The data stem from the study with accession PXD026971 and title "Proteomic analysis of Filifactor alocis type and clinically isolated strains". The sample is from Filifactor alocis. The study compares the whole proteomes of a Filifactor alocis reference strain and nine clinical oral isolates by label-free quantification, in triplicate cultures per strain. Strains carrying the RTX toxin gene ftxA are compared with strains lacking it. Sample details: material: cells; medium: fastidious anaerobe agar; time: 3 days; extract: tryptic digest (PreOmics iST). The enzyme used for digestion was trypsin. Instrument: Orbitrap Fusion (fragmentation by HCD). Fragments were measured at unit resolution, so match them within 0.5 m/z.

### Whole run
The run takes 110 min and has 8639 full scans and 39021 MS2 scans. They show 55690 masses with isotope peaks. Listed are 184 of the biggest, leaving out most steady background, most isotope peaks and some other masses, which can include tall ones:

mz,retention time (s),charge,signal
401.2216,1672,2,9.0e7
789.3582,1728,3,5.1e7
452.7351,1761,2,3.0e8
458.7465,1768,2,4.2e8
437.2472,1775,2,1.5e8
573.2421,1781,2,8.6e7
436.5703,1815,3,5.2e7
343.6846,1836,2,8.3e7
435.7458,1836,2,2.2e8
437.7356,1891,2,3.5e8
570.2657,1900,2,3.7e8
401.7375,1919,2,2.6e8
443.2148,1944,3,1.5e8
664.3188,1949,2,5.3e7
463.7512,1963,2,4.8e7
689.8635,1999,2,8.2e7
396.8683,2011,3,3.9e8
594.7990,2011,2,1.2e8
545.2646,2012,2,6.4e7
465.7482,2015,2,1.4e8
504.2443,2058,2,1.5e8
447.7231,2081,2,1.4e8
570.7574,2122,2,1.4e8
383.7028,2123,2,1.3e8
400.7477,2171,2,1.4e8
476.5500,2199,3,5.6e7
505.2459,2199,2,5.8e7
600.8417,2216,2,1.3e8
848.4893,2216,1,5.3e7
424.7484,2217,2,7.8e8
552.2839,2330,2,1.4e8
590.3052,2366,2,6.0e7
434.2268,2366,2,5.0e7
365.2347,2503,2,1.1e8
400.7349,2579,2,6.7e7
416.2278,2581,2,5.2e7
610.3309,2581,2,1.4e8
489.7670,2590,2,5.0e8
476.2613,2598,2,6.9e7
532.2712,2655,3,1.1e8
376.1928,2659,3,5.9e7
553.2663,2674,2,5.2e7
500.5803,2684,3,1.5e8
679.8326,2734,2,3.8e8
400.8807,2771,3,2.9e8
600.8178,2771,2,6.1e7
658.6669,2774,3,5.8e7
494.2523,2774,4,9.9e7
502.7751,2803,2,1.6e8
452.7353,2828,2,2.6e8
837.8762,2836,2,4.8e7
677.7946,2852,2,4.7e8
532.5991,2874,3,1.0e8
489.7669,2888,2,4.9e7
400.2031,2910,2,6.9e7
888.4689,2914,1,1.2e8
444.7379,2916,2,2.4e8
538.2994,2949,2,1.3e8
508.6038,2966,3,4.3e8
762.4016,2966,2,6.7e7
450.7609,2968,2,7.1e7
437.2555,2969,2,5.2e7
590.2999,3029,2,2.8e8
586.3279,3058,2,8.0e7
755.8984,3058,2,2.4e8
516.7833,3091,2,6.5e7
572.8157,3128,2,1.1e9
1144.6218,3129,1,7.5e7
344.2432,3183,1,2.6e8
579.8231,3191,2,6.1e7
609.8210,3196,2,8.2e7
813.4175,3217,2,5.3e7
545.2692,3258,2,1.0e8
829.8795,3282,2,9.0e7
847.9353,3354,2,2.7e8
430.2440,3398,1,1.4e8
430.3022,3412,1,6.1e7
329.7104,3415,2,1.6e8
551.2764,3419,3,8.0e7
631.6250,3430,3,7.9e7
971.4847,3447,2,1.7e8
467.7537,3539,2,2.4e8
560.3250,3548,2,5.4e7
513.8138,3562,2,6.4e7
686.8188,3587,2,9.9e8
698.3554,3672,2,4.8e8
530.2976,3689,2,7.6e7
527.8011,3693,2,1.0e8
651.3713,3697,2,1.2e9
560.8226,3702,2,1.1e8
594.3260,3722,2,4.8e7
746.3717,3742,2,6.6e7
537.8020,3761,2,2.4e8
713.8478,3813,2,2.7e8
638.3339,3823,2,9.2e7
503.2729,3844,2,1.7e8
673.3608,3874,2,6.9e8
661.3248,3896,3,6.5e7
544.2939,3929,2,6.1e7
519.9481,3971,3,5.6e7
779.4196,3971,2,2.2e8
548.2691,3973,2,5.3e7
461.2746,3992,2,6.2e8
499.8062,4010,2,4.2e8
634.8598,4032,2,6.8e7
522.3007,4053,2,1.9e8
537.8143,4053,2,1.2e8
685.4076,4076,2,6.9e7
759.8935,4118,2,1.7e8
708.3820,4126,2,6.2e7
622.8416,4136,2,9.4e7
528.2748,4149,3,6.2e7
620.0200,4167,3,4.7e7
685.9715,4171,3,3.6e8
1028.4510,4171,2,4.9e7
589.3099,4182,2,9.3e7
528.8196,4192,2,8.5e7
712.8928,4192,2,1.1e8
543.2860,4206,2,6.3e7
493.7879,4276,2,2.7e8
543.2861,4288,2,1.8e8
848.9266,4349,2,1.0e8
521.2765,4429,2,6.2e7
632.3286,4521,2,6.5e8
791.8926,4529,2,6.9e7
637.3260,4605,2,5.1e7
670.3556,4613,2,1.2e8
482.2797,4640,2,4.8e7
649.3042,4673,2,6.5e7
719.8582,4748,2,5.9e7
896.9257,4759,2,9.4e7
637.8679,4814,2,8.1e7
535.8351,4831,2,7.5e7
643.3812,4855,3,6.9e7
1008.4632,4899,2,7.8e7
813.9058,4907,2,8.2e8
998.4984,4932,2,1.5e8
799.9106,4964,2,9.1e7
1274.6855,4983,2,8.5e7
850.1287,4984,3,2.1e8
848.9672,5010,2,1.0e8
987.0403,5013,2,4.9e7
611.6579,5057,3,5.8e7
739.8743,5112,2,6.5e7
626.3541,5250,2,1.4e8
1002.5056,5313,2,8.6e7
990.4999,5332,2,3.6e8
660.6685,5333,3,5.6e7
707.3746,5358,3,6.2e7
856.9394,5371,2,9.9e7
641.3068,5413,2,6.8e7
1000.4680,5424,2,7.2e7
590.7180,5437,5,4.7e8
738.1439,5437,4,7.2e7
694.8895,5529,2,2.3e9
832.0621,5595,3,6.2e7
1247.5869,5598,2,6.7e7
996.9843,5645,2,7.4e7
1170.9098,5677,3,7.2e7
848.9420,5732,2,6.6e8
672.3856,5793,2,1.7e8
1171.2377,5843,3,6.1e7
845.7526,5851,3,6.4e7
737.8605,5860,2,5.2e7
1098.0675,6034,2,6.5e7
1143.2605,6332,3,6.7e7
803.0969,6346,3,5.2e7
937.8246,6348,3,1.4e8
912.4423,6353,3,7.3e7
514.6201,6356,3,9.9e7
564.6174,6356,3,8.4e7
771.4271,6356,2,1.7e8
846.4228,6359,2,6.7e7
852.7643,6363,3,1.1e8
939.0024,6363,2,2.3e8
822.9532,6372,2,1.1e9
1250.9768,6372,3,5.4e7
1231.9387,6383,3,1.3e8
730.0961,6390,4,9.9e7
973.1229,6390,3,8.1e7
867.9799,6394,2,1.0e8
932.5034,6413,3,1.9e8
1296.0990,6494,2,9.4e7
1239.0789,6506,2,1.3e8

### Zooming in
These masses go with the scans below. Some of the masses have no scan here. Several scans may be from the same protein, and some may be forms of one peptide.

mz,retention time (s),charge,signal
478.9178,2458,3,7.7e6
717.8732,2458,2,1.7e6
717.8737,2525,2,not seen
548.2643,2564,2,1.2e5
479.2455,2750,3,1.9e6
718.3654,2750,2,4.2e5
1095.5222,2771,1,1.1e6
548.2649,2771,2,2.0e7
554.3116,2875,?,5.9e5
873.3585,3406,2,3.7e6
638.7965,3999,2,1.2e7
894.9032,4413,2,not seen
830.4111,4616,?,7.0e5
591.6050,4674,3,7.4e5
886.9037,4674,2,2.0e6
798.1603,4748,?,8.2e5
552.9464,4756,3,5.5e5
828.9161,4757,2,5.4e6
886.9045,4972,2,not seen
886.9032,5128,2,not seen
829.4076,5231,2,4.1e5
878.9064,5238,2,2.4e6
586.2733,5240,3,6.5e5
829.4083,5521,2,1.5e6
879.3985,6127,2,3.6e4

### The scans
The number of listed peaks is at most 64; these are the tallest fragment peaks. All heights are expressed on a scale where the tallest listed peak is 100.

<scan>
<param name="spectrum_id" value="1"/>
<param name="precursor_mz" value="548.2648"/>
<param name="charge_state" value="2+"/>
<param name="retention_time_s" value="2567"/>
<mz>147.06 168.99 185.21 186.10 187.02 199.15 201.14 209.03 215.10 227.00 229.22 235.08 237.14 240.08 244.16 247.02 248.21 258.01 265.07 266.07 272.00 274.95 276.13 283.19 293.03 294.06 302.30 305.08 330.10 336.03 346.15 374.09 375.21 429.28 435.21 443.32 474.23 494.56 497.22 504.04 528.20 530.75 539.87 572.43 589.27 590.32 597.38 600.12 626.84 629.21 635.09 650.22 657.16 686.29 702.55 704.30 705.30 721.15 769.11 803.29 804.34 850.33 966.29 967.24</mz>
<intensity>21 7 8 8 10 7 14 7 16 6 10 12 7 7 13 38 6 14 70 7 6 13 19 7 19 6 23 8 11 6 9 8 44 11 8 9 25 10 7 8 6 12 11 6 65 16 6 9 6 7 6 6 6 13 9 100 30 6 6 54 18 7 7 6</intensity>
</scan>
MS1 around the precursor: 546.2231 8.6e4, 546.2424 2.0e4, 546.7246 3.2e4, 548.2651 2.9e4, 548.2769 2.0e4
Matched peaks: 147.06 (y1), 276.13 (y2), 375.21 (y3), 474.23 (y4), 589.27 (y5), 704.30 (y6), 803.29 (y7), 966.29 (y8), 293.03 (b2), 721.15 (b6), 258.01 (y2-H2O), 686.29 (y6-H2O), 374.09 (b3-H2O), 265.07 (a2), 590.32 (y5 M+1), 705.30 (y6 M+1), 804.34 (y7 M+1)
ID: EYVDDVVEK [very high]

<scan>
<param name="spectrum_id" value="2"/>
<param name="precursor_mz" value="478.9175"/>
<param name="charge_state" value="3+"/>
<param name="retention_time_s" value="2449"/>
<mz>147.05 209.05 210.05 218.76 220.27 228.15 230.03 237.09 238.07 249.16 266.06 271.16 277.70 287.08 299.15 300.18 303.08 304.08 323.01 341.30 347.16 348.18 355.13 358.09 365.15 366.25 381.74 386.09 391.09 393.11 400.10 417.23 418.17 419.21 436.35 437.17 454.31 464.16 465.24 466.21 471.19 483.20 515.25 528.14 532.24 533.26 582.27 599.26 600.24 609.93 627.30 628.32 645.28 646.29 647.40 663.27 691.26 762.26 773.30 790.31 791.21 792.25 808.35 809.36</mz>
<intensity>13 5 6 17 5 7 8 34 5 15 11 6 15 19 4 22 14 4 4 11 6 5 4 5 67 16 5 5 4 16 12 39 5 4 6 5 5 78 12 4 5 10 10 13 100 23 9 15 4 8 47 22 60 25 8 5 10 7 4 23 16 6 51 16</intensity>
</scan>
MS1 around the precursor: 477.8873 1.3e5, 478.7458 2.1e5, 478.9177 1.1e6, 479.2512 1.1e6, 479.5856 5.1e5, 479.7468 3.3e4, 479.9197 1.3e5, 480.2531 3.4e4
Matched peaks: 147.05 (y1), 303.08 (y3), 417.23 (y4), 532.24 (y5), 645.28 (y6), 808.35 (y7), 237.09 (b2), 365.15 (b3), 464.16 (b4), 627.30 (b5), 790.31 (b6), 228.15 (y2-H2O), 347.16 (b3-H2O), 773.30 (b6-NH3), 599.26 (a5), 366.25 (b3 M+1), 418.17 (y4 M+1), 465.24 (b4 M+1), 533.26 (y5 M+1), 628.32 (b5 M+1), 646.29 (y6 M+1), 809.36 (y7 M+1)
ID: VHQVYYIDNGVK [very high]

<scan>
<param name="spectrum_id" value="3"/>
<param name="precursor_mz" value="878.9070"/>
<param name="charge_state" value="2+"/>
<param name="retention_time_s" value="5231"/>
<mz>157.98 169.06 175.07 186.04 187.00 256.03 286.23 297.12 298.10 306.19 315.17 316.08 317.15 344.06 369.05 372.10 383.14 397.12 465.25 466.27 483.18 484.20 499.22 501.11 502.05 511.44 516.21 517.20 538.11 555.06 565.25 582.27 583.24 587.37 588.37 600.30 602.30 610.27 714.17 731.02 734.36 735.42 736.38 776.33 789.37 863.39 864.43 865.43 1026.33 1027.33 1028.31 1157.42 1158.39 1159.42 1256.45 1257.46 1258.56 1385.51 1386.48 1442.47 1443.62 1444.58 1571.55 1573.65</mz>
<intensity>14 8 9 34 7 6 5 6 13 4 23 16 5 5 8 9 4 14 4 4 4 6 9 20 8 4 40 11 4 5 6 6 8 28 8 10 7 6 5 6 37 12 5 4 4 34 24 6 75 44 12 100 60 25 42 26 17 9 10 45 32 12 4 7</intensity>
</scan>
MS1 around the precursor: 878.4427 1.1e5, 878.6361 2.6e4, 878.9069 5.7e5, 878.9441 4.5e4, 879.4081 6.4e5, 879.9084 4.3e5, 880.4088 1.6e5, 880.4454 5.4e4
Matched peaks: 175.07 (y1), 306.19 (y2), 516.21 (y4), 587.37 (y5), 734.36 (y6), 863.39 (y7), 1026.33 (y8), 1157.42 (y9), 1256.45 (y10), 1385.51 (y11), 1442.47 (y12), 1571.55 (y13), 186.04 (b2), 315.17 (b3), 372.10 (b4), 501.11 (b5), 600.30 (b6), 499.22 (y4-NH3), 169.06 (b2-NH3), 297.12 (b3-H2O), 298.10 (b3-NH3), 483.18 (b5-H2O), 484.20 (b5-NH3), 582.27 (b6-H2O), 583.24 (b6-NH3), 714.17 (b7-NH3), 344.06 (a4), 157.98 (a2 or y1-NH3), 502.05 (b5 M+1), 517.20 (y4 M+1), 588.37 (y5 M+1), 735.42 (y6 M+1), 864.43 (y7 M+1), 1027.33 (y8 M+1), 1158.39 (y9 M+1), 1257.46 (y10 M+1), 1443.62 (y12 M+1)
ID: NAEGEVMYEFAPIMR [very high]

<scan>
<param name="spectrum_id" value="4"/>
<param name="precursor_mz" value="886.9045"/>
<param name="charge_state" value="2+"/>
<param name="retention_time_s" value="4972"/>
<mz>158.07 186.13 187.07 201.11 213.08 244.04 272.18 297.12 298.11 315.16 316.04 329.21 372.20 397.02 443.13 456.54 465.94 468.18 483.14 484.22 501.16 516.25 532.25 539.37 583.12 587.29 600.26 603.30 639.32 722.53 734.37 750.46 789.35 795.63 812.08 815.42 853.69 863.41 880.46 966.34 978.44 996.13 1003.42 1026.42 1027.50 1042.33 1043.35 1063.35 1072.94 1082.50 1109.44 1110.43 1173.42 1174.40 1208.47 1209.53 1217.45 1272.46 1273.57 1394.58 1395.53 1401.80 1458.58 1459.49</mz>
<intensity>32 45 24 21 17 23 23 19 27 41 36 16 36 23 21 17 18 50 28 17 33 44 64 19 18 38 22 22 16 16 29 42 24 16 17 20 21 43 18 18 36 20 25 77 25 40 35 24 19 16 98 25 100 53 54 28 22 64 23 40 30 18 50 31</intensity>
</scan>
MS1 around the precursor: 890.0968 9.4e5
Relative to scan 3, the neutral mass is about 15.99 Da heavier. The peaks in common include scan 3's b4, b5, b6, y4, y5, y6, y7 and y8. Moved by the same mass: that scan's y9 to 1173.42, y10 to 1272.46, y11 to 1401.80, y12 to 1458.58.
Matched peaks: 516.25 (y4), 587.29 (y5), 734.37 (y6), 863.41 (y7), 1026.42 (y8), 1173.42 (y9), 1272.46 (y10), 1401.80 (y11), 1458.58 (y12), 186.13 (b2), 315.16 (b3), 372.20 (b4), 501.16 (b5), 600.26 (b6), 297.12 (b3-H2O), 298.11 (b3-NH3), 483.14 (b5-H2O), 583.12 (b6-NH3), 158.07 (a2), 1027.50 (y8 M+1), 1174.40 (y9 M+1), 1273.57 (y10 M+1), 1459.49 (y12 M+1)
ID: NAEGEVM(+15.99)YEFAPIMR [moderate]; or NAEGEVMYEFAPIM(+15.99)R [very low]
Too few site-determining ions to place the modification firmly.

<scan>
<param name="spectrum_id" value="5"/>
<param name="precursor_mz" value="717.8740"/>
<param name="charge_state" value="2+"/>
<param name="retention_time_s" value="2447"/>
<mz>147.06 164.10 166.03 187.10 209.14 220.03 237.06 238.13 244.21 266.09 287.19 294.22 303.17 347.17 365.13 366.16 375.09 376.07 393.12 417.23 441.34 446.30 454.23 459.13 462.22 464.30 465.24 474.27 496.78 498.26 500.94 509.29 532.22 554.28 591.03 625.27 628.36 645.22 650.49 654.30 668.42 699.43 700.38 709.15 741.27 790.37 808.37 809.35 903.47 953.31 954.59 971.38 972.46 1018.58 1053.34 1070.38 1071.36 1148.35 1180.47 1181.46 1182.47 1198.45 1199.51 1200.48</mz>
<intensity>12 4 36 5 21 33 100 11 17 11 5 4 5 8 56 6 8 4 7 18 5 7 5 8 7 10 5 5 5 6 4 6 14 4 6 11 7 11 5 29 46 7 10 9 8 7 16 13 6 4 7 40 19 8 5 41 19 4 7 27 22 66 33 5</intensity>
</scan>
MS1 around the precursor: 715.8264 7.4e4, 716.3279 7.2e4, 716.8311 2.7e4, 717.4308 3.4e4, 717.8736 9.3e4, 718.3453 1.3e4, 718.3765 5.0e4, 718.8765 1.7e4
Same neutral mass as scan 2, at another charge and at about the same time. Recurring here: scan 2's b3, b4, y1, y3, y4, y5, y6 and y7.
Matched peaks: 147.06 (y1), 303.17 (y3), 417.23 (y4), 532.22 (y5), 645.22 (y6), 808.37 (y7), 971.38 (y8), 1070.38 (y9), 1198.45 (y10), 668.42 (y11²⁺), 237.06 (b2), 365.13 (b3), 464.30 (b4), 903.47 (b7), 1018.58 (b8), 628.36 (y6-NH3), 953.31 (y8-H2O), 1180.47 (y10-H2O), 1181.46 (y10-NH3), 347.17 (b3-H2O), 446.30 (b4-H2O), 209.14 (a2), 366.16 (b3 M+1), 972.46 (y8 M+1), 1071.36 (y9 M+1), 1182.47 (y10-NH3 M+1), 1199.51 (y10 M+1)
ID: VHQVYYIDNGVK [very high]

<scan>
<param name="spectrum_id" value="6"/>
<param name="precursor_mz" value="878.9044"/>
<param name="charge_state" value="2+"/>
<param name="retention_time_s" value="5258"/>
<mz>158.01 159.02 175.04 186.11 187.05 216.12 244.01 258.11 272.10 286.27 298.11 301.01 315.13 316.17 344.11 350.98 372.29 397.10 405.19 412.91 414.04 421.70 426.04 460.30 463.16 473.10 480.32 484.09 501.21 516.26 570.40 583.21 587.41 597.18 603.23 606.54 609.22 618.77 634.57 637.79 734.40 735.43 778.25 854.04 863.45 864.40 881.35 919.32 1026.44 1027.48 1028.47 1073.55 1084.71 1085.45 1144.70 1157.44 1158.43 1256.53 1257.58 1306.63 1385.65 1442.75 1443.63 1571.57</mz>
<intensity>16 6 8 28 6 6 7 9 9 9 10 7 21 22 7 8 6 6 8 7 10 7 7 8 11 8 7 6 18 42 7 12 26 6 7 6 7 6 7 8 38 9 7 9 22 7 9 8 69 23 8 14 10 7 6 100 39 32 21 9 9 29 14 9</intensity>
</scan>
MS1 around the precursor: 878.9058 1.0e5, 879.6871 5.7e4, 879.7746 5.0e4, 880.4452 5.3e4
Same precursor as scan 3 and at about the same time. Recurring here: scan 3's y6, y7, y8, y9, y10, y11, y12 and y13.
Matched peaks: 175.04 (y1), 516.26 (y4), 587.41 (y5), 734.40 (y6), 863.45 (y7), 1026.44 (y8), 1157.44 (y9), 1256.53 (y10), 1385.65 (y11), 1442.75 (y12), 1571.57 (y13), 186.11 (b2), 315.13 (b3), 372.29 (b4), 501.21 (b5), 298.11 (b3-NH3), 484.09 (b5-NH3), 583.21 (b6-NH3), 344.11 (a4), 473.10 (a5), 158.01 (a2 or y1-NH3), 735.43 (y6 M+1), 864.40 (y7 M+1), 1027.48 (y8 M+1), 1158.43 (y9 M+1), 1257.58 (y10 M+1), 1443.63 (y12 M+1)
ID: NAEGEVMYEFAPIMR [very high]

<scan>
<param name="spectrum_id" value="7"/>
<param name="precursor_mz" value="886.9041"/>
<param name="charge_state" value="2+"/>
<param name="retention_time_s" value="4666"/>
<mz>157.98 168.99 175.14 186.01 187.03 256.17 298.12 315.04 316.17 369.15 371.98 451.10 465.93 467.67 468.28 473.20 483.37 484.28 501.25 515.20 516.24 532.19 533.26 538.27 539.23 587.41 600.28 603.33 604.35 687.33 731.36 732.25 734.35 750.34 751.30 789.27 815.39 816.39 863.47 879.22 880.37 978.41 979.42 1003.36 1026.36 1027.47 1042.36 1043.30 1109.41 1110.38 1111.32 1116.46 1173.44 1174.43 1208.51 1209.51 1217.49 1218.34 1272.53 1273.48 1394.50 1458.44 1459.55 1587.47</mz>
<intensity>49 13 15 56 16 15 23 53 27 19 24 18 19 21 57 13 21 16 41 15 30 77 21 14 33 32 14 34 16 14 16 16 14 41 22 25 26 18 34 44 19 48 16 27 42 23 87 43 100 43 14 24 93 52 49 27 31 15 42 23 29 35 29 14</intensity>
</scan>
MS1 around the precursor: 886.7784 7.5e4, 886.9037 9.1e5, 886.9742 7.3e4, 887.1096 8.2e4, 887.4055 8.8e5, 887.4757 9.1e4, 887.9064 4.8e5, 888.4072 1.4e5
Compared with scan 3, this peptide measures about 15.99 Da heavier. The peaks in common include that scan's b2, b3, b4, b5, b6 and y1. Moved by the same mass: that scan's y4 to 532.19, y5 to 603.33, y6 to 750.34, y7 to 879.22, y8 to 1042.36.
Matched peaks: 175.14 (y1), 532.19 (y4), 603.33 (y5), 750.34 (y6), 879.22 (y7), 1042.36 (y8), 1173.44 (y9), 587.41 (y9²⁺), 1272.53 (y10), 1458.44 (y12), 186.01 (b2), 315.04 (b3), 371.98 (b4), 501.25 (b5), 600.28 (b6), 731.36 (b7), 515.20 (y4-NH3), 732.25 (y6-H2O), 168.99 (b2-NH3), 298.12 (b3-NH3), 157.98 (a2), 473.20 (a5), 533.26 (y4 M+1), 604.35 (y5 M+1), 751.30 (y6 M+1), 880.37 (y7 M+1), 1043.30 (y8 M+1), 1174.43 (y9 M+1), 1273.48 (y10 M+1), 1459.55 (y12 M+1)
ID: NAEGEVMYEFAPIM(+15.99)R [very high]

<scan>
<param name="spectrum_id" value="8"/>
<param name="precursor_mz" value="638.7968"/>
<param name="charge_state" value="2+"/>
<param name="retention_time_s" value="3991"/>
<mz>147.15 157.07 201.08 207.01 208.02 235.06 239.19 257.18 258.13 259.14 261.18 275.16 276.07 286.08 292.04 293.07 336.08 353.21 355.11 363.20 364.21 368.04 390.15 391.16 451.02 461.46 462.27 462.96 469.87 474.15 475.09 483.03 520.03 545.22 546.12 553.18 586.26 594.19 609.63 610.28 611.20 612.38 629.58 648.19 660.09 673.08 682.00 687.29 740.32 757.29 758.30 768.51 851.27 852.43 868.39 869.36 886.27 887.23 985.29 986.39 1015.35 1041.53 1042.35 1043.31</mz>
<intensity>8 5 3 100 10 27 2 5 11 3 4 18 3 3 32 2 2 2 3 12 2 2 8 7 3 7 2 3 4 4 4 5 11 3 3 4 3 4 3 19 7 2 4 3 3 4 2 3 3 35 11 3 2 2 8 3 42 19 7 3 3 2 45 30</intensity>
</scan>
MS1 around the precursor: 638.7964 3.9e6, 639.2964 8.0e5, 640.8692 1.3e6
Matched peaks: 147.15 (y1), 275.16 (y2), 390.15 (y3), 553.18 (y4), 610.28 (y5), 757.29 (y6), 886.27 (y7), 1042.35 (y9), 235.06 (b2), 292.04 (b3), 520.03 (b5), 257.18 (y2-H2O), 258.13 (y2-NH3), 740.32 (y6-NH3), 868.39 (y7-H2O), 207.01 (a2), 363.20 (a4), 611.20 (y5 M+1), 758.30 (y6 M+1), 1043.31 (y9 M+1)
ID: SFGVEFGYDQK [very high]

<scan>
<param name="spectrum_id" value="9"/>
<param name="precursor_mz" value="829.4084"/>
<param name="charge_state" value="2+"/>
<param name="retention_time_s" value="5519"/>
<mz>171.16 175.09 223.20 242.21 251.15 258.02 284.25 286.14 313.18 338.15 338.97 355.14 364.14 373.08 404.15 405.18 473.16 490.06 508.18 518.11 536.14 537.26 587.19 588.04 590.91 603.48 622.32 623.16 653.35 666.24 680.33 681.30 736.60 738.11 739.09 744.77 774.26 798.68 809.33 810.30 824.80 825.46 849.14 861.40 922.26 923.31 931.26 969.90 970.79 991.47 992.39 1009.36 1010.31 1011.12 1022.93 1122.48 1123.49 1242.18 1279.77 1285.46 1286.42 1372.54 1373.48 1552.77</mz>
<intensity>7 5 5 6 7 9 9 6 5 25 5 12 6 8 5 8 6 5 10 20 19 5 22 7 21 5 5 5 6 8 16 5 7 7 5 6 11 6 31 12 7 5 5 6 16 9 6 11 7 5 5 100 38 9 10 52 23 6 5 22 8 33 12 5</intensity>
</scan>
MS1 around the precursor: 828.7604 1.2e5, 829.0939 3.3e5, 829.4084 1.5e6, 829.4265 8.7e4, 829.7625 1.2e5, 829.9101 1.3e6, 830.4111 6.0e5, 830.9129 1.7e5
Matched peaks: 175.09 (y1), 338.15 (y2), 680.33 (y5), 809.33 (y6), 922.26 (y7), 1009.36 (y8), 1122.48 (y9), 1285.46 (y10), 1372.54 (y11), 286.14 (b3), 373.08 (b4), 536.14 (b5), 991.47 (y8-H2O), 992.39 (y8-NH3), 355.14 (b4-H2O), 518.11 (b5-H2O), 258.02 (a3), 508.18 (a5), 537.26 (b5 M+1), 681.30 (y5 M+1), 810.30 (y6 M+1), 923.31 (y7 M+1), 1010.31 (y8 M+1), 1123.49 (y9 M+1), 1286.42 (y10 M+1), 1373.48 (y11 M+1)
ID: N(+0.98)GISYISIENIDYR [very high]

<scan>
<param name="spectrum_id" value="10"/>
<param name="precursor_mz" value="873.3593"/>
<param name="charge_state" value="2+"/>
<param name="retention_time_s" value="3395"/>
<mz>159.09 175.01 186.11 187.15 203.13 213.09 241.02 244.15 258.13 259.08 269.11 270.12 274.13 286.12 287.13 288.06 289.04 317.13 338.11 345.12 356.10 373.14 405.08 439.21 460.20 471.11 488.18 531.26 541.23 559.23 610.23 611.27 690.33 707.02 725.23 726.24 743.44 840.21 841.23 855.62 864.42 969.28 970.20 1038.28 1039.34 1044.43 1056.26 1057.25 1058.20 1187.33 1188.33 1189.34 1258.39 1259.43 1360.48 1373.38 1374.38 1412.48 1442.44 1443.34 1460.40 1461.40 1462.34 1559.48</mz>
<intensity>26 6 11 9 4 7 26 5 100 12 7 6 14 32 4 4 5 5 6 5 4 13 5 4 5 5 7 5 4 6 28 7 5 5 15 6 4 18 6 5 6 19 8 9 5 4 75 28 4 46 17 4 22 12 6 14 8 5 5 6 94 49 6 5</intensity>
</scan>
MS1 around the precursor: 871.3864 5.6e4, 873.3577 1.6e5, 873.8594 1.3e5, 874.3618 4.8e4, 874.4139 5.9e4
Matched peaks: 175.01 (y1), 338.11 (y2), 439.21 (y3), 610.23 (y5), 725.23 (y6), 840.21 (y7), 969.28 (y8), 1056.26 (y9), 1187.33 (y10), 1258.39 (y11), 1373.38 (y12), 1460.40 (y13), 1559.48 (y14), 286.12 (b2), 373.14 (b3), 488.18 (b4), 559.23 (b5), 690.33 (b6), 1038.28 (y9-H2O), 1442.44 (y13-H2O), 1443.34 (y13-NH3), 356.10 (b3-NH3), 471.11 (b4-NH3), 541.23 (b5-H2O), 258.13 (a2), 345.12 (a3), 460.20 (a4), 531.26 (a5), 864.42 (prec-H2O²⁺), 611.27 (y5 M+1), 726.24 (y6 M+1), 841.23 (y7 M+1), 970.20 (y8 M+1), 1057.25 (y9 M+1), 1188.33 (y10 M+1), 1259.43 (y11 M+1), 1374.38 (y12 M+1), 1461.40 (y13 M+1)
ID: WVSDAMSEDDGNTYR [very high]

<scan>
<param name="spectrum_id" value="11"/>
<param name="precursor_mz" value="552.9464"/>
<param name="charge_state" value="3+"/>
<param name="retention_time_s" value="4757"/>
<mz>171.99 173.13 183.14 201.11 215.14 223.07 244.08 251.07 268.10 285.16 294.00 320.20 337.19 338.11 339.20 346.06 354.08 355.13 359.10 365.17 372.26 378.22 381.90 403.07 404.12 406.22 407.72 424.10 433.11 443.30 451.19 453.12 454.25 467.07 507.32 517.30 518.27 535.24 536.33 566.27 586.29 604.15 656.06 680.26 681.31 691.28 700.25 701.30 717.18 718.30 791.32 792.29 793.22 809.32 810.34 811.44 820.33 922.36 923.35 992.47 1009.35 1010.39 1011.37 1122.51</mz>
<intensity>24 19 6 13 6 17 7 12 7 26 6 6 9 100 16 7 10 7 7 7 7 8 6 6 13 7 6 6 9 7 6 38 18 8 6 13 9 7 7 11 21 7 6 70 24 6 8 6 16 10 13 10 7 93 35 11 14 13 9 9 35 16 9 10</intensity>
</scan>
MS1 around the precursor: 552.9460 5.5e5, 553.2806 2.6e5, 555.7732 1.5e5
Against scan 9, the neutral mass is about 0.98 Da lighter. The peaks in common include scan 9's y2, y5, y6, y7, y8 and y9.
Matched peaks: 338.11 (y2), 453.12 (y3), 566.27 (y4), 680.26 (y5), 809.32 (y6), 922.36 (y7), 1009.35 (y8), 1122.51 (y9), 171.99 (b2), 285.16 (b3), 372.26 (b4), 535.24 (b5), 791.32 (y6-H2O), 354.08 (b4-H2O), 359.10 (b7-H2O²⁺), 681.31 (y5 M+1), 810.34 (y6 M+1), 923.35 (y7 M+1), 1010.39 (y8 M+1)
ID: NGISYISIENIDYR [very high]

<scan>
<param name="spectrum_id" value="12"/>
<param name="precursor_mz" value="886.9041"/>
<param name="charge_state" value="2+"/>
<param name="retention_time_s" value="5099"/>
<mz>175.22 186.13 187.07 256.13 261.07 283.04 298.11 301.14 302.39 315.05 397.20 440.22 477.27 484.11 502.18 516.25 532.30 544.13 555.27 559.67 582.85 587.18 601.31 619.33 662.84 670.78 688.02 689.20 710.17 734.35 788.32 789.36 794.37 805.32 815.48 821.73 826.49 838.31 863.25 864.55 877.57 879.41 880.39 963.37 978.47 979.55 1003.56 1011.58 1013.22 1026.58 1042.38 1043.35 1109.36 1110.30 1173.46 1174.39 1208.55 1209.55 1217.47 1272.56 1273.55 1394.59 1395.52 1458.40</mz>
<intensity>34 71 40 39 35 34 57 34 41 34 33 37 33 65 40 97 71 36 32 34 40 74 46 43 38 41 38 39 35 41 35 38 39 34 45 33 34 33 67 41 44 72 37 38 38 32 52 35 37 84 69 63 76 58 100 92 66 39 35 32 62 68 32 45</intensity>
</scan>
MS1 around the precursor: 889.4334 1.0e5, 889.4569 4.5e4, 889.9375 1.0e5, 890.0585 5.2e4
The same precursor as scan 7, but 7 min later. A modification may sit on another residue here, which would move the fragments between the two sites. The peaks in common include that scan's b2, b3, y1, y9, y10 and y12.
Matched peaks: 175.22 (y1), 516.25 (y4), 587.18 (y5), 734.35 (y6), 863.25 (y7), 1026.58 (y8), 1173.46 (y9), 1272.56 (y10), 1458.40 (y12), 794.37 (y13²⁺), 186.13 (b2), 315.05 (b3), 484.11 (b5-NH3), 877.57 (prec-H2O²⁺), 1174.39 (y9 M+1)
ID: NAEGEVM(+15.99)YEFAPIMR [very high]

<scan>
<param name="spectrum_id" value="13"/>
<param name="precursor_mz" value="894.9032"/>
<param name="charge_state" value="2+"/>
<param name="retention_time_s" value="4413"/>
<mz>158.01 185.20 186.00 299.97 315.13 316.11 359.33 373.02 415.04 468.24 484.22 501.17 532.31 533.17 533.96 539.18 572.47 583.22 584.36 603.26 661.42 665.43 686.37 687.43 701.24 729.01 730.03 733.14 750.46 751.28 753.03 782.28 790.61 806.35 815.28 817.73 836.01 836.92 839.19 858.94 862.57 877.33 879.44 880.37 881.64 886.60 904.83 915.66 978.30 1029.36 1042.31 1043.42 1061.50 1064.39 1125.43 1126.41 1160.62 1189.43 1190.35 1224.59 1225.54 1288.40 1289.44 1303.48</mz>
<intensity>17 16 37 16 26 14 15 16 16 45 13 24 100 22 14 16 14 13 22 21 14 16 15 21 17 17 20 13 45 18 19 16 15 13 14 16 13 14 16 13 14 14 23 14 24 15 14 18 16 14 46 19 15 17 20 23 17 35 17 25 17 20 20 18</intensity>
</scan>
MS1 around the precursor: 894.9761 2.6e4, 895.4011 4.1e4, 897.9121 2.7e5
Against scan 7, the neutral mass is about 16.00 Da heavier. Recurring here: scan 7's b2, b3, b5, y4, y5, y6, y7 and y8. Moved by the same mass: that scan's y9 to 1189.43, y10 to 1288.40.
Matched peaks: 532.31 (y4), 603.26 (y5), 750.46 (y6), 879.44 (y7), 1042.31 (y8), 1189.43 (y9), 1288.40 (y10), 186.00 (b2), 315.13 (b3), 501.17 (b5), 484.22 (b5-NH3), 583.22 (b6-NH3), 158.01 (a2 or y1-NH3), 533.17 (y4 M+1), 751.28 (y6 M+1), 880.37 (y7 M+1), 1043.42 (y8 M+1), 1190.35 (y9 M+1), 1289.44 (y10 M+1)
ID: NAEGEVM(+15.99)YEFAPIM(+15.99)R [very high]

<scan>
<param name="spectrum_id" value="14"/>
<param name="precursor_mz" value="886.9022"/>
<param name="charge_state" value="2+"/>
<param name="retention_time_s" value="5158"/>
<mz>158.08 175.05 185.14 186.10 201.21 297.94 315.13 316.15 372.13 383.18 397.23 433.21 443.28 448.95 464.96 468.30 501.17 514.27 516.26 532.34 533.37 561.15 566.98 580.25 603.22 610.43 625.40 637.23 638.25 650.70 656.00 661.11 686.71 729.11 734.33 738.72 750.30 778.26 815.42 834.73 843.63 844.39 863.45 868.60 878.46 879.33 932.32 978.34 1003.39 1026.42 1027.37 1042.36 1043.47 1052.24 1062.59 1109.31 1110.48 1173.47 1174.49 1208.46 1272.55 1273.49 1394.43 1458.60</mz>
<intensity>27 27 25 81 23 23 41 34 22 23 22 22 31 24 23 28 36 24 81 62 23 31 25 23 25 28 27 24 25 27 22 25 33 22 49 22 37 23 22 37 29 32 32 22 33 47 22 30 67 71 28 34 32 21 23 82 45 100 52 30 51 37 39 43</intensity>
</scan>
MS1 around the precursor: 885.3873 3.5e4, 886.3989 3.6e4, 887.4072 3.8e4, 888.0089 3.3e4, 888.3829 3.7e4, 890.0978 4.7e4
The same precursor as scan 7, but 8 min later. Recurring here: that scan's y4, y5, y6, y7, y8, y9, y10 and y12.
Matched peaks: 175.05 (y1), 532.34 (y4), 603.22 (y5), 750.30 (y6), 879.33 (y7), 1042.36 (y8), 1173.47 (y9), 1272.55 (y10), 637.23 (y10²⁺), 1458.60 (y12), 186.10 (b2), 315.13 (b3), 372.13 (b4), 501.17 (b5), 514.27 (y4-H2O), 297.94 (b3-NH3), 158.08 (a2 or y1-NH3), 533.37 (y4 M+1), 1174.49 (y9 M+1), 1273.49 (y10 M+1)
ID: NAEGEVMYEFAPIM(+15.99)R [high]; or NAEGEVM(+15.99)YEFAPIMR [very low]
Too few site-determining ions to place the modification firmly.

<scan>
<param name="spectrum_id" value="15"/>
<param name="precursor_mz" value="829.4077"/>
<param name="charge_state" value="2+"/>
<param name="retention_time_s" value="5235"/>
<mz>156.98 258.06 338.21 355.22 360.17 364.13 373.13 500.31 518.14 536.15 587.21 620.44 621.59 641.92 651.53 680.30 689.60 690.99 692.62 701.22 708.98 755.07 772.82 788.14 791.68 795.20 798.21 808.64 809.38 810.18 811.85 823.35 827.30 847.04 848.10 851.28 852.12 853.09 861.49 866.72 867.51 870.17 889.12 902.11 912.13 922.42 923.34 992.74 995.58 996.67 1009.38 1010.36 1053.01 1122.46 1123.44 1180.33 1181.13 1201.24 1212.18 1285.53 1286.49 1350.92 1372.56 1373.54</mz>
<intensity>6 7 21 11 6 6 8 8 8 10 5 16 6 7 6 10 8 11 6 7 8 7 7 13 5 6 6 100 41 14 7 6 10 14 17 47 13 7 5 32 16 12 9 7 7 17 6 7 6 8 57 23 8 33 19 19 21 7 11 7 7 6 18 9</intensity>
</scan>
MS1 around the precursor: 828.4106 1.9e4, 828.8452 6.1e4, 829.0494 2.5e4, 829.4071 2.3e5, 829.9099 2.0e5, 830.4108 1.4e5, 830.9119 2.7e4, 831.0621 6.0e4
The same precursor as scan 9, but 5 min earlier. Recurring here: scan 9's y2, y5, y6, y7, y8, y9, y10 and y11.
Matched peaks: 338.21 (y2), 680.30 (y5), 809.38 (y6), 922.42 (y7), 1009.38 (y8), 1122.46 (y9), 1285.53 (y10), 1372.56 (y11), 373.13 (b4), 536.15 (b5), 156.98 (y1-H2O), 355.22 (b4-H2O), 518.14 (b5-H2O), 258.06 (a3), 810.18 (y6 M+1), 923.34 (y7 M+1), 1010.36 (y8 M+1), 1123.44 (y9 M+1), 1373.54 (y11 M+1)
ID: N(+0.98)GISYISIENIDYR [very high]

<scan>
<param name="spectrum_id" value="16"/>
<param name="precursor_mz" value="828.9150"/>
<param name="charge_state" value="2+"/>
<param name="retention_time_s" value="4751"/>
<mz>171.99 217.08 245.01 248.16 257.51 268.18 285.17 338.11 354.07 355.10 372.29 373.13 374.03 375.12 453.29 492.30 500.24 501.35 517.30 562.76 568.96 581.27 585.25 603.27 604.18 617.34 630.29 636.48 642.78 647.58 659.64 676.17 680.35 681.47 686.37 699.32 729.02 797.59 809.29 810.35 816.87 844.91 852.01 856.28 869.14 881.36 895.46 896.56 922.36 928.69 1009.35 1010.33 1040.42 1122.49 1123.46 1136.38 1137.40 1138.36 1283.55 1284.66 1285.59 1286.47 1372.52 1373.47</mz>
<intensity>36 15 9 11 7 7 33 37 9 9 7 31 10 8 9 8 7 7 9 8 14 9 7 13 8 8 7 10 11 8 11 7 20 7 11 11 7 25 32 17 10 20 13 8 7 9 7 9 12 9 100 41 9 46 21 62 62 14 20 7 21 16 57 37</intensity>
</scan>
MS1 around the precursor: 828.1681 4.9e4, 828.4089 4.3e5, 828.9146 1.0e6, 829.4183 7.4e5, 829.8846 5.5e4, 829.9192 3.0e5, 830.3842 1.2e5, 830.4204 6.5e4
Same neutral mass as scan 11, in a different charge state and at about the same time. Shared peaks include that scan's b3, b4, y2, y5, y6, y7, y8 and y9.
Matched peaks: 338.11 (y2), 680.35 (y5), 809.29 (y6), 922.36 (y7), 1009.35 (y8), 1122.49 (y9), 1285.59 (y10), 1372.52 (y11), 171.99 (b2), 285.17 (b3), 372.29 (b4), 268.18 (b3-NH3), 354.07 (b4-H2O), 517.30 (b5-H2O), 630.29 (b6-H2O), 681.47 (y5 M+1), 810.35 (y6 M+1), 1010.33 (y8 M+1), 1123.46 (y9 M+1), 1286.47 (y10 M+1), 1373.47 (y11 M+1)
ID: NGISYISIENIDYR [very high]

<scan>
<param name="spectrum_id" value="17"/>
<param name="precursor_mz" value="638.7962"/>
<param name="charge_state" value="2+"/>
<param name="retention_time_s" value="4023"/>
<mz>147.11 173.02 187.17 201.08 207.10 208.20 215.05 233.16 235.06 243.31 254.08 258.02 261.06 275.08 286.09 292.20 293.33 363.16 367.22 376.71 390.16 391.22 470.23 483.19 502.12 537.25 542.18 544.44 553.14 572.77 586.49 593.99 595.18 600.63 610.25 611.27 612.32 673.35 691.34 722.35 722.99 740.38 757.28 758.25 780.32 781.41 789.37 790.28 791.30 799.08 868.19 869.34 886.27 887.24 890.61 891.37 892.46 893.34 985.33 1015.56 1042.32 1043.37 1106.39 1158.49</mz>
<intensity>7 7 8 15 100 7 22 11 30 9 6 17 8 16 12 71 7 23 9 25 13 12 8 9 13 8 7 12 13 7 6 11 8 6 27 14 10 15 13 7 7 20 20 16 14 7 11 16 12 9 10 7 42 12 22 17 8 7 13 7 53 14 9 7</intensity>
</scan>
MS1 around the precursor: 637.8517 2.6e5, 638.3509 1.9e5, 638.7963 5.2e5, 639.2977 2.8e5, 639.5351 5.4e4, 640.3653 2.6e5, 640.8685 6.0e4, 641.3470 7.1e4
Same precursor as scan 8. Recurring here: scan 8's y1, y2, y3, y4, y5, y6, y7 and y9.
Matched peaks: 147.11 (y1), 275.08 (y2), 390.16 (y3), 553.14 (y4), 610.25 (y5), 757.28 (y6), 886.27 (y7), 985.33 (y8), 1042.32 (y9), 235.06 (b2), 292.20 (b3), 258.02 (y2-NH3), 502.12 (b5-H2O), 207.10 (a2), 363.16 (a4), 611.27 (y5 M+1), 1043.37 (y9 M+1)
ID: SFGVEFGYDQK [very high]

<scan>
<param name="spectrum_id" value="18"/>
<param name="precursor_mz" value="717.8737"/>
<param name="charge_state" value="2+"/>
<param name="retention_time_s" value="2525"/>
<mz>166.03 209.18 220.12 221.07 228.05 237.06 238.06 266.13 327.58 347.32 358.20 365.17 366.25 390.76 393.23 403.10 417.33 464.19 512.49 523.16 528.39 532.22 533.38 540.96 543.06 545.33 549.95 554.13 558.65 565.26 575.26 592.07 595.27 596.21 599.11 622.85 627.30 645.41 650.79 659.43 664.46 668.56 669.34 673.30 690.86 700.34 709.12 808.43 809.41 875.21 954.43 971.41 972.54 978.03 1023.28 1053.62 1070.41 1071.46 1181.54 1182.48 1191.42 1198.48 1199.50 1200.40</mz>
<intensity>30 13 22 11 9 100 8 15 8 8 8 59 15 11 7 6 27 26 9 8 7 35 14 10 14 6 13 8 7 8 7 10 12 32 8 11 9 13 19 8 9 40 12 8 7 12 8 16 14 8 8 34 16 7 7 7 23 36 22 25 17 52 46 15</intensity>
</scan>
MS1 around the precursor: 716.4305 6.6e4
Same precursor as scan 5. Recurring here: that scan's b4, y5, y6, y7, y8, y9, y10 and y11²⁺.
Matched peaks: 532.22 (y5), 645.41 (y6), 808.43 (y7), 971.41 (y8), 1070.41 (y9), 1198.48 (y10), 668.56 (y11²⁺), 237.06 (b2), 365.17 (b3), 464.19 (b4), 627.30 (b5), 595.27 (b10²⁺), 228.05 (y2-H2O), 954.43 (y8-NH3), 1181.54 (y10-NH3), 659.43 (y11-H2O²⁺), 209.18 (a2), 709.12 (prec-H2O²⁺), 366.25 (b3 M+1), 533.38 (y5 M+1), 972.54 (y8 M+1), 1199.50 (y10 M+1)
ID: VHQVYYIDNGVK [very high]

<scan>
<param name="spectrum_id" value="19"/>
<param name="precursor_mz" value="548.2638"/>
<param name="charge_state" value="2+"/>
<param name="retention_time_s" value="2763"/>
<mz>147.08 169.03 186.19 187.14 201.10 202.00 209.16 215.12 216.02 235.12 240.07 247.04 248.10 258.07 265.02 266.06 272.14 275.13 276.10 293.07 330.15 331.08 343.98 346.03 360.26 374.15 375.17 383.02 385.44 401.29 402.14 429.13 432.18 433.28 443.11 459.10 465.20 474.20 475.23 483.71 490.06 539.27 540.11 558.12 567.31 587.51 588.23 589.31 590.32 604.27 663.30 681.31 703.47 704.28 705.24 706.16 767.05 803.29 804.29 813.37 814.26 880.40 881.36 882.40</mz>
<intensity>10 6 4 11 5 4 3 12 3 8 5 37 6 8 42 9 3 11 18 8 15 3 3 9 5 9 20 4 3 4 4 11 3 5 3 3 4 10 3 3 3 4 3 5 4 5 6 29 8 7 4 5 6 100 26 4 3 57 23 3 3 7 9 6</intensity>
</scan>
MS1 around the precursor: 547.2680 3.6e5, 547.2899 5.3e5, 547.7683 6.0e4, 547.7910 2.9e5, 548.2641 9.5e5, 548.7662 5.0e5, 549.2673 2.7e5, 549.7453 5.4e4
The same precursor as scan 1, but 3 min later. Recurring here: that scan's b2, y1, y2, y3, y4, y5, y6 and y7.
Matched peaks: 147.08 (y1), 276.10 (y2), 375.17 (y3), 474.20 (y4), 589.31 (y5), 704.28 (y6), 803.29 (y7), 483.71 (y8²⁺), 293.07 (b2), 258.07 (y2-H2O), 275.13 (b2-H2O), 374.15 (b3-H2O), 604.27 (b5-H2O), 265.02 (a2), 475.23 (y4 M+1), 590.32 (y5 M+1), 705.24 (y6 M+1), 804.29 (y7 M+1)
ID: EYVDDVVEK [very high]

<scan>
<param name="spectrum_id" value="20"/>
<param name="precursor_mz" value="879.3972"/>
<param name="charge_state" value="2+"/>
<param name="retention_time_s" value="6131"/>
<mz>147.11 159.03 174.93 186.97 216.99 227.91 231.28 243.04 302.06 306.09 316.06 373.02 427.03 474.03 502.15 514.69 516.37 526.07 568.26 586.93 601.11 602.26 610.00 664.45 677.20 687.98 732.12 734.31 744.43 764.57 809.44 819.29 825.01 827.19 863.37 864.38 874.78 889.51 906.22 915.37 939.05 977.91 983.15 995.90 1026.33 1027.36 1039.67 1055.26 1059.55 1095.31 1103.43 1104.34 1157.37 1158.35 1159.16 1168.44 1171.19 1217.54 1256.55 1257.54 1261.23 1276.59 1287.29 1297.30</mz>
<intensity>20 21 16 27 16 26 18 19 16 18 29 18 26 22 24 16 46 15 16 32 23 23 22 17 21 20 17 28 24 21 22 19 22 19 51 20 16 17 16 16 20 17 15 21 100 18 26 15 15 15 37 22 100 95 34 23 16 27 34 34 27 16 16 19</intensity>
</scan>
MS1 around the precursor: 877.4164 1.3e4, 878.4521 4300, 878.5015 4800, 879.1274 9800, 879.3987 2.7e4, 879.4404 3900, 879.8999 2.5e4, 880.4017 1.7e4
Compared with scan 3, the neutral mass is about 0.98 Da heavier. Shared peaks include that scan's y1, y2, y4, y6, y7, y8, y9 and y10.
Matched peaks: 174.93 (y1), 306.09 (y2), 516.37 (y4), 734.31 (y6), 863.37 (y7), 1026.33 (y8), 1157.37 (y9), 1256.55 (y10), 186.97 (b2), 316.06 (b3), 373.02 (b4), 502.15 (b5), 601.11 (b6), 732.12 (b7), 159.03 (a2), 474.03 (a5), 864.38 (y7 M+1), 1027.36 (y8 M+1)
ID: N(+0.98)AEGEVMYEFAPIMR [very high]

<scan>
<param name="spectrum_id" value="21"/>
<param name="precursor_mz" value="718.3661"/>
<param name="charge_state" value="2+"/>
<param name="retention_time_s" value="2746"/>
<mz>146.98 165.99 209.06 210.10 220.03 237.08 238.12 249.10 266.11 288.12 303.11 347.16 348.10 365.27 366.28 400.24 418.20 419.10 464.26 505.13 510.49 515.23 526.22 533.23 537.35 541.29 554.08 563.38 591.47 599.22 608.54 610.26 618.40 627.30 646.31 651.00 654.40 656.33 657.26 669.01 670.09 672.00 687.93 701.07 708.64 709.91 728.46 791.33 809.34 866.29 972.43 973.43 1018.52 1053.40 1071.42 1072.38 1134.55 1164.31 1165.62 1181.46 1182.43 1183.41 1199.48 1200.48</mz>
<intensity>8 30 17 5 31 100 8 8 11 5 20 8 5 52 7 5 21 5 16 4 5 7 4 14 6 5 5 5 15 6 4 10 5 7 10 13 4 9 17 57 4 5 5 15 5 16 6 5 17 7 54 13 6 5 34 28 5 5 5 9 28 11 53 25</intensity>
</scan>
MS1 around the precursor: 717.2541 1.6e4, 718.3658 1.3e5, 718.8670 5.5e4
Against scan 5, the neutral mass is about 0.98 Da heavier. Shared peaks include that scan's b2, b3, b4, b8, y1 and y3.
Matched peaks: 146.98 (y1), 303.11 (y3), 418.20 (y4), 533.23 (y5), 646.31 (y6), 809.34 (y7), 972.43 (y8), 1071.42 (y9), 1199.48 (y10), 669.01 (y11²⁺), 237.08 (b2), 365.27 (b3), 464.26 (b4), 627.30 (b5), 1018.52 (b8), 400.24 (y4-H2O), 515.23 (y5-H2O), 791.33 (y7-H2O), 1053.40 (y9-H2O), 1181.46 (y10-H2O), 1182.43 (y10-NH3), 591.47 (y10-H2O²⁺), 347.16 (b3-H2O), 610.26 (b5-NH3), 209.06 (a2), 599.22 (a5), 366.28 (b3 M+1), 419.10 (y4 M+1), 973.43 (y8 M+1), 1072.38 (y9 M+1), 1183.41 (y10-NH3 M+1), 1200.48 (y10 M+1)
ID: VHQVYYIDN(+0.98)GVK [very high]

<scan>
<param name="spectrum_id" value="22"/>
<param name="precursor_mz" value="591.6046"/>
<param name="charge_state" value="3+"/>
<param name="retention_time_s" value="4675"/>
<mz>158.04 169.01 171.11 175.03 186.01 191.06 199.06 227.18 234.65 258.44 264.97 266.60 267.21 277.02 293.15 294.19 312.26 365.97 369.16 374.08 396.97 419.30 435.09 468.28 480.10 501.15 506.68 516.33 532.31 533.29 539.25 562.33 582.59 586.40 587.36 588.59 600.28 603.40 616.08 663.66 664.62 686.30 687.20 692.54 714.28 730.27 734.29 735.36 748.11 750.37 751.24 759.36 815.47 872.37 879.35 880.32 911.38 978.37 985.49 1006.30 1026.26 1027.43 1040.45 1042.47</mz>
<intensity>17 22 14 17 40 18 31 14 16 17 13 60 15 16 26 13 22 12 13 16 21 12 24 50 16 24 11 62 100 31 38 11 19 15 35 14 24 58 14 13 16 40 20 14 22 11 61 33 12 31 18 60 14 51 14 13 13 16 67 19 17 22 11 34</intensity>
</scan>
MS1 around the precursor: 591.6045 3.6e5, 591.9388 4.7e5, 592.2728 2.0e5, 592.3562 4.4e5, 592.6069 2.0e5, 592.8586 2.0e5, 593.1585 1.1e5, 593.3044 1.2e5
Same neutral mass as scan 7, at another charge and at about the same time. Recurring here: scan 7's b6, y1, y4, y5, y6, y7, y8 and y9²⁺.
Matched peaks: 175.03 (y1), 435.09 (y3), 532.31 (y4), 266.60 (y4²⁺), 603.40 (y5), 750.37 (y6), 879.35 (y7), 1042.47 (y8), 587.36 (y9²⁺), 730.27 (y12²⁺), 186.01 (b2), 501.15 (b5), 600.28 (b6), 169.01 (b2-NH3), 158.04 (a2 or y1-NH3), 533.29 (y4 M+1), 751.24 (y6 M+1)
ID: NAEGEVMYEFAPIM(+15.99)R [very high]

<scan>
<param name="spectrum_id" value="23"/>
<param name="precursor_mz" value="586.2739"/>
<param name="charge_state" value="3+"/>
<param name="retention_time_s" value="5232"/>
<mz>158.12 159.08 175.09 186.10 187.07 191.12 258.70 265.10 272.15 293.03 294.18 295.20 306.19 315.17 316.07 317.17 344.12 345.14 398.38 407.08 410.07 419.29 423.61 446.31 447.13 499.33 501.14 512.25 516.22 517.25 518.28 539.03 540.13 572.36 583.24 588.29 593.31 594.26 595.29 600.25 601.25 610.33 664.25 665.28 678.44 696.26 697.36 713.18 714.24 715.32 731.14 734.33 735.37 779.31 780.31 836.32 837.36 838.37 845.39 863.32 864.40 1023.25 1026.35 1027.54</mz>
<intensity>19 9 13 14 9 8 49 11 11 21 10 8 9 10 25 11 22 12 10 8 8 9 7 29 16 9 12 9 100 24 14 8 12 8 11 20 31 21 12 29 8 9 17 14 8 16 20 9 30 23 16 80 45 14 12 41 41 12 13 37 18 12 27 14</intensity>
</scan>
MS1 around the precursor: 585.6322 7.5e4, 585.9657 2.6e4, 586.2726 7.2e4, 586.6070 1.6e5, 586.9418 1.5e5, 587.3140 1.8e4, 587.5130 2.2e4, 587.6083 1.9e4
Same neutral mass as scan 3, in a different charge state and at about the same time. Shared peaks include that scan's b5, b6, y1, y2, y4, y6, y7 and y8.
Matched peaks: 175.09 (y1), 306.19 (y2), 419.29 (y3), 516.22 (y4), 258.70 (y4²⁺), 734.33 (y6), 863.32 (y7), 1026.35 (y8), 186.10 (b2), 315.17 (b3), 501.14 (b5), 600.25 (b6), 731.14 (b7), 1023.25 (b9), 512.25 (b9²⁺), 583.24 (b6-NH3), 572.36 (a6), 517.25 (y4 M+1), 601.25 (b6 M+1), 735.37 (y6 M+1), 864.40 (y7 M+1), 1027.54 (y8 M+1)
ID: NAEGEVMYEFAPIMR [very high]

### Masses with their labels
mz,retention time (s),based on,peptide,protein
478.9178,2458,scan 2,VHQVYYIDNGVK,Copper amine oxidase-like N-terminal domain-containing protein (D6GU53)
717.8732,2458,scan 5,VHQVYYIDNGVK,Copper amine oxidase-like N-terminal domain-containing protein (D6GU53)
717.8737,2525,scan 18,VHQVYYIDNGVK,Copper amine oxidase-like N-terminal domain-containing protein (D6GU53)
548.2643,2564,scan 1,EYVDDVVEK,Copper amine oxidase-like N-terminal domain-containing protein (D6GU53)
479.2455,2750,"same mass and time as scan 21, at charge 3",VHQVYYIDN(+0.98)GVK,Copper amine oxidase-like N-terminal domain-containing protein (D6GU53)
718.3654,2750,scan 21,VHQVYYIDN(+0.98)GVK,Copper amine oxidase-like N-terminal domain-containing protein (D6GU53)
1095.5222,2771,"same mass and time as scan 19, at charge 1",EYVDDVVEK,Copper amine oxidase-like N-terminal domain-containing protein (D6GU53)
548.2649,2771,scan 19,EYVDDVVEK,Copper amine oxidase-like N-terminal domain-containing protein (D6GU53)
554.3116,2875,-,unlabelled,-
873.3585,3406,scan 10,WVSDAMSEDDGNTYR,Copper amine oxidase-like N-terminal domain-containing protein (D6GU53)
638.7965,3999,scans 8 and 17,SFGVEFGYDQK,Copper amine oxidase-like N-terminal domain-containing protein (D6GU53)
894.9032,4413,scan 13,NAEGEVM(+15.99)YEFAPIM(+15.99)R,Copper amine oxidase-like N-terminal domain-containing protein (D6GU53)
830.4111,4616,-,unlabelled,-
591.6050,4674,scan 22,NAEGEVMYEFAPIM(+15.99)R,Copper amine oxidase-like N-terminal domain-containing protein (D6GU53)
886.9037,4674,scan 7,NAEGEVMYEFAPIM(+15.99)R,Copper amine oxidase-like N-terminal domain-containing protein (D6GU53)
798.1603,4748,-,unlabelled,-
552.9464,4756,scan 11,NGISYISIENIDYR,Copper amine oxidase-like N-terminal domain-containing protein (D6GU53)
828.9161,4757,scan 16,NGISYISIENIDYR,Copper amine oxidase-like N-terminal domain-containing protein (D6GU53)
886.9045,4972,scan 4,NAEGEVM(+15.99)YEFAPIMR (site uncertain),Copper amine oxidase-like N-terminal domain-containing protein (D6GU53)
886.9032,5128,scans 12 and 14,NAEGEVM(+15.99)YEFAPIMR,Copper amine oxidase-like N-terminal domain-containing protein (D6GU53)
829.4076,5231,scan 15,N(+0.98)GISYISIENIDYR,Copper amine oxidase-like N-terminal domain-containing protein (D6GU53)
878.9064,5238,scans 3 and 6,NAEGEVMYEFAPIMR,Copper amine oxidase-like N-terminal domain-containing protein (D6GU53)
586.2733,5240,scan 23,NAEGEVMYEFAPIMR,Copper amine oxidase-like N-terminal domain-containing protein (D6GU53)
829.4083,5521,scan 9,N(+0.98)GISYISIENIDYR,Copper amine oxidase-like N-terminal domain-containing protein (D6GU53)
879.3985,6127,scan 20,N(+0.98)AEGEVMYEFAPIMR,Copper amine oxidase-like N-terminal domain-containing protein (D6GU53)

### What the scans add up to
- Scans 1, 2, 3, 4, 5, 6, 7, 8, 9, 10, 11, 12, 13, 14, 15, 16, 17, 18, 19, 20, 21, 22 and 23: 6 peptides of Copper amine oxidase-like N-terminal domain-containing protein (HMPREF0389_01643, D6GU53). These scans cover residues 385-460 of its 467 residues.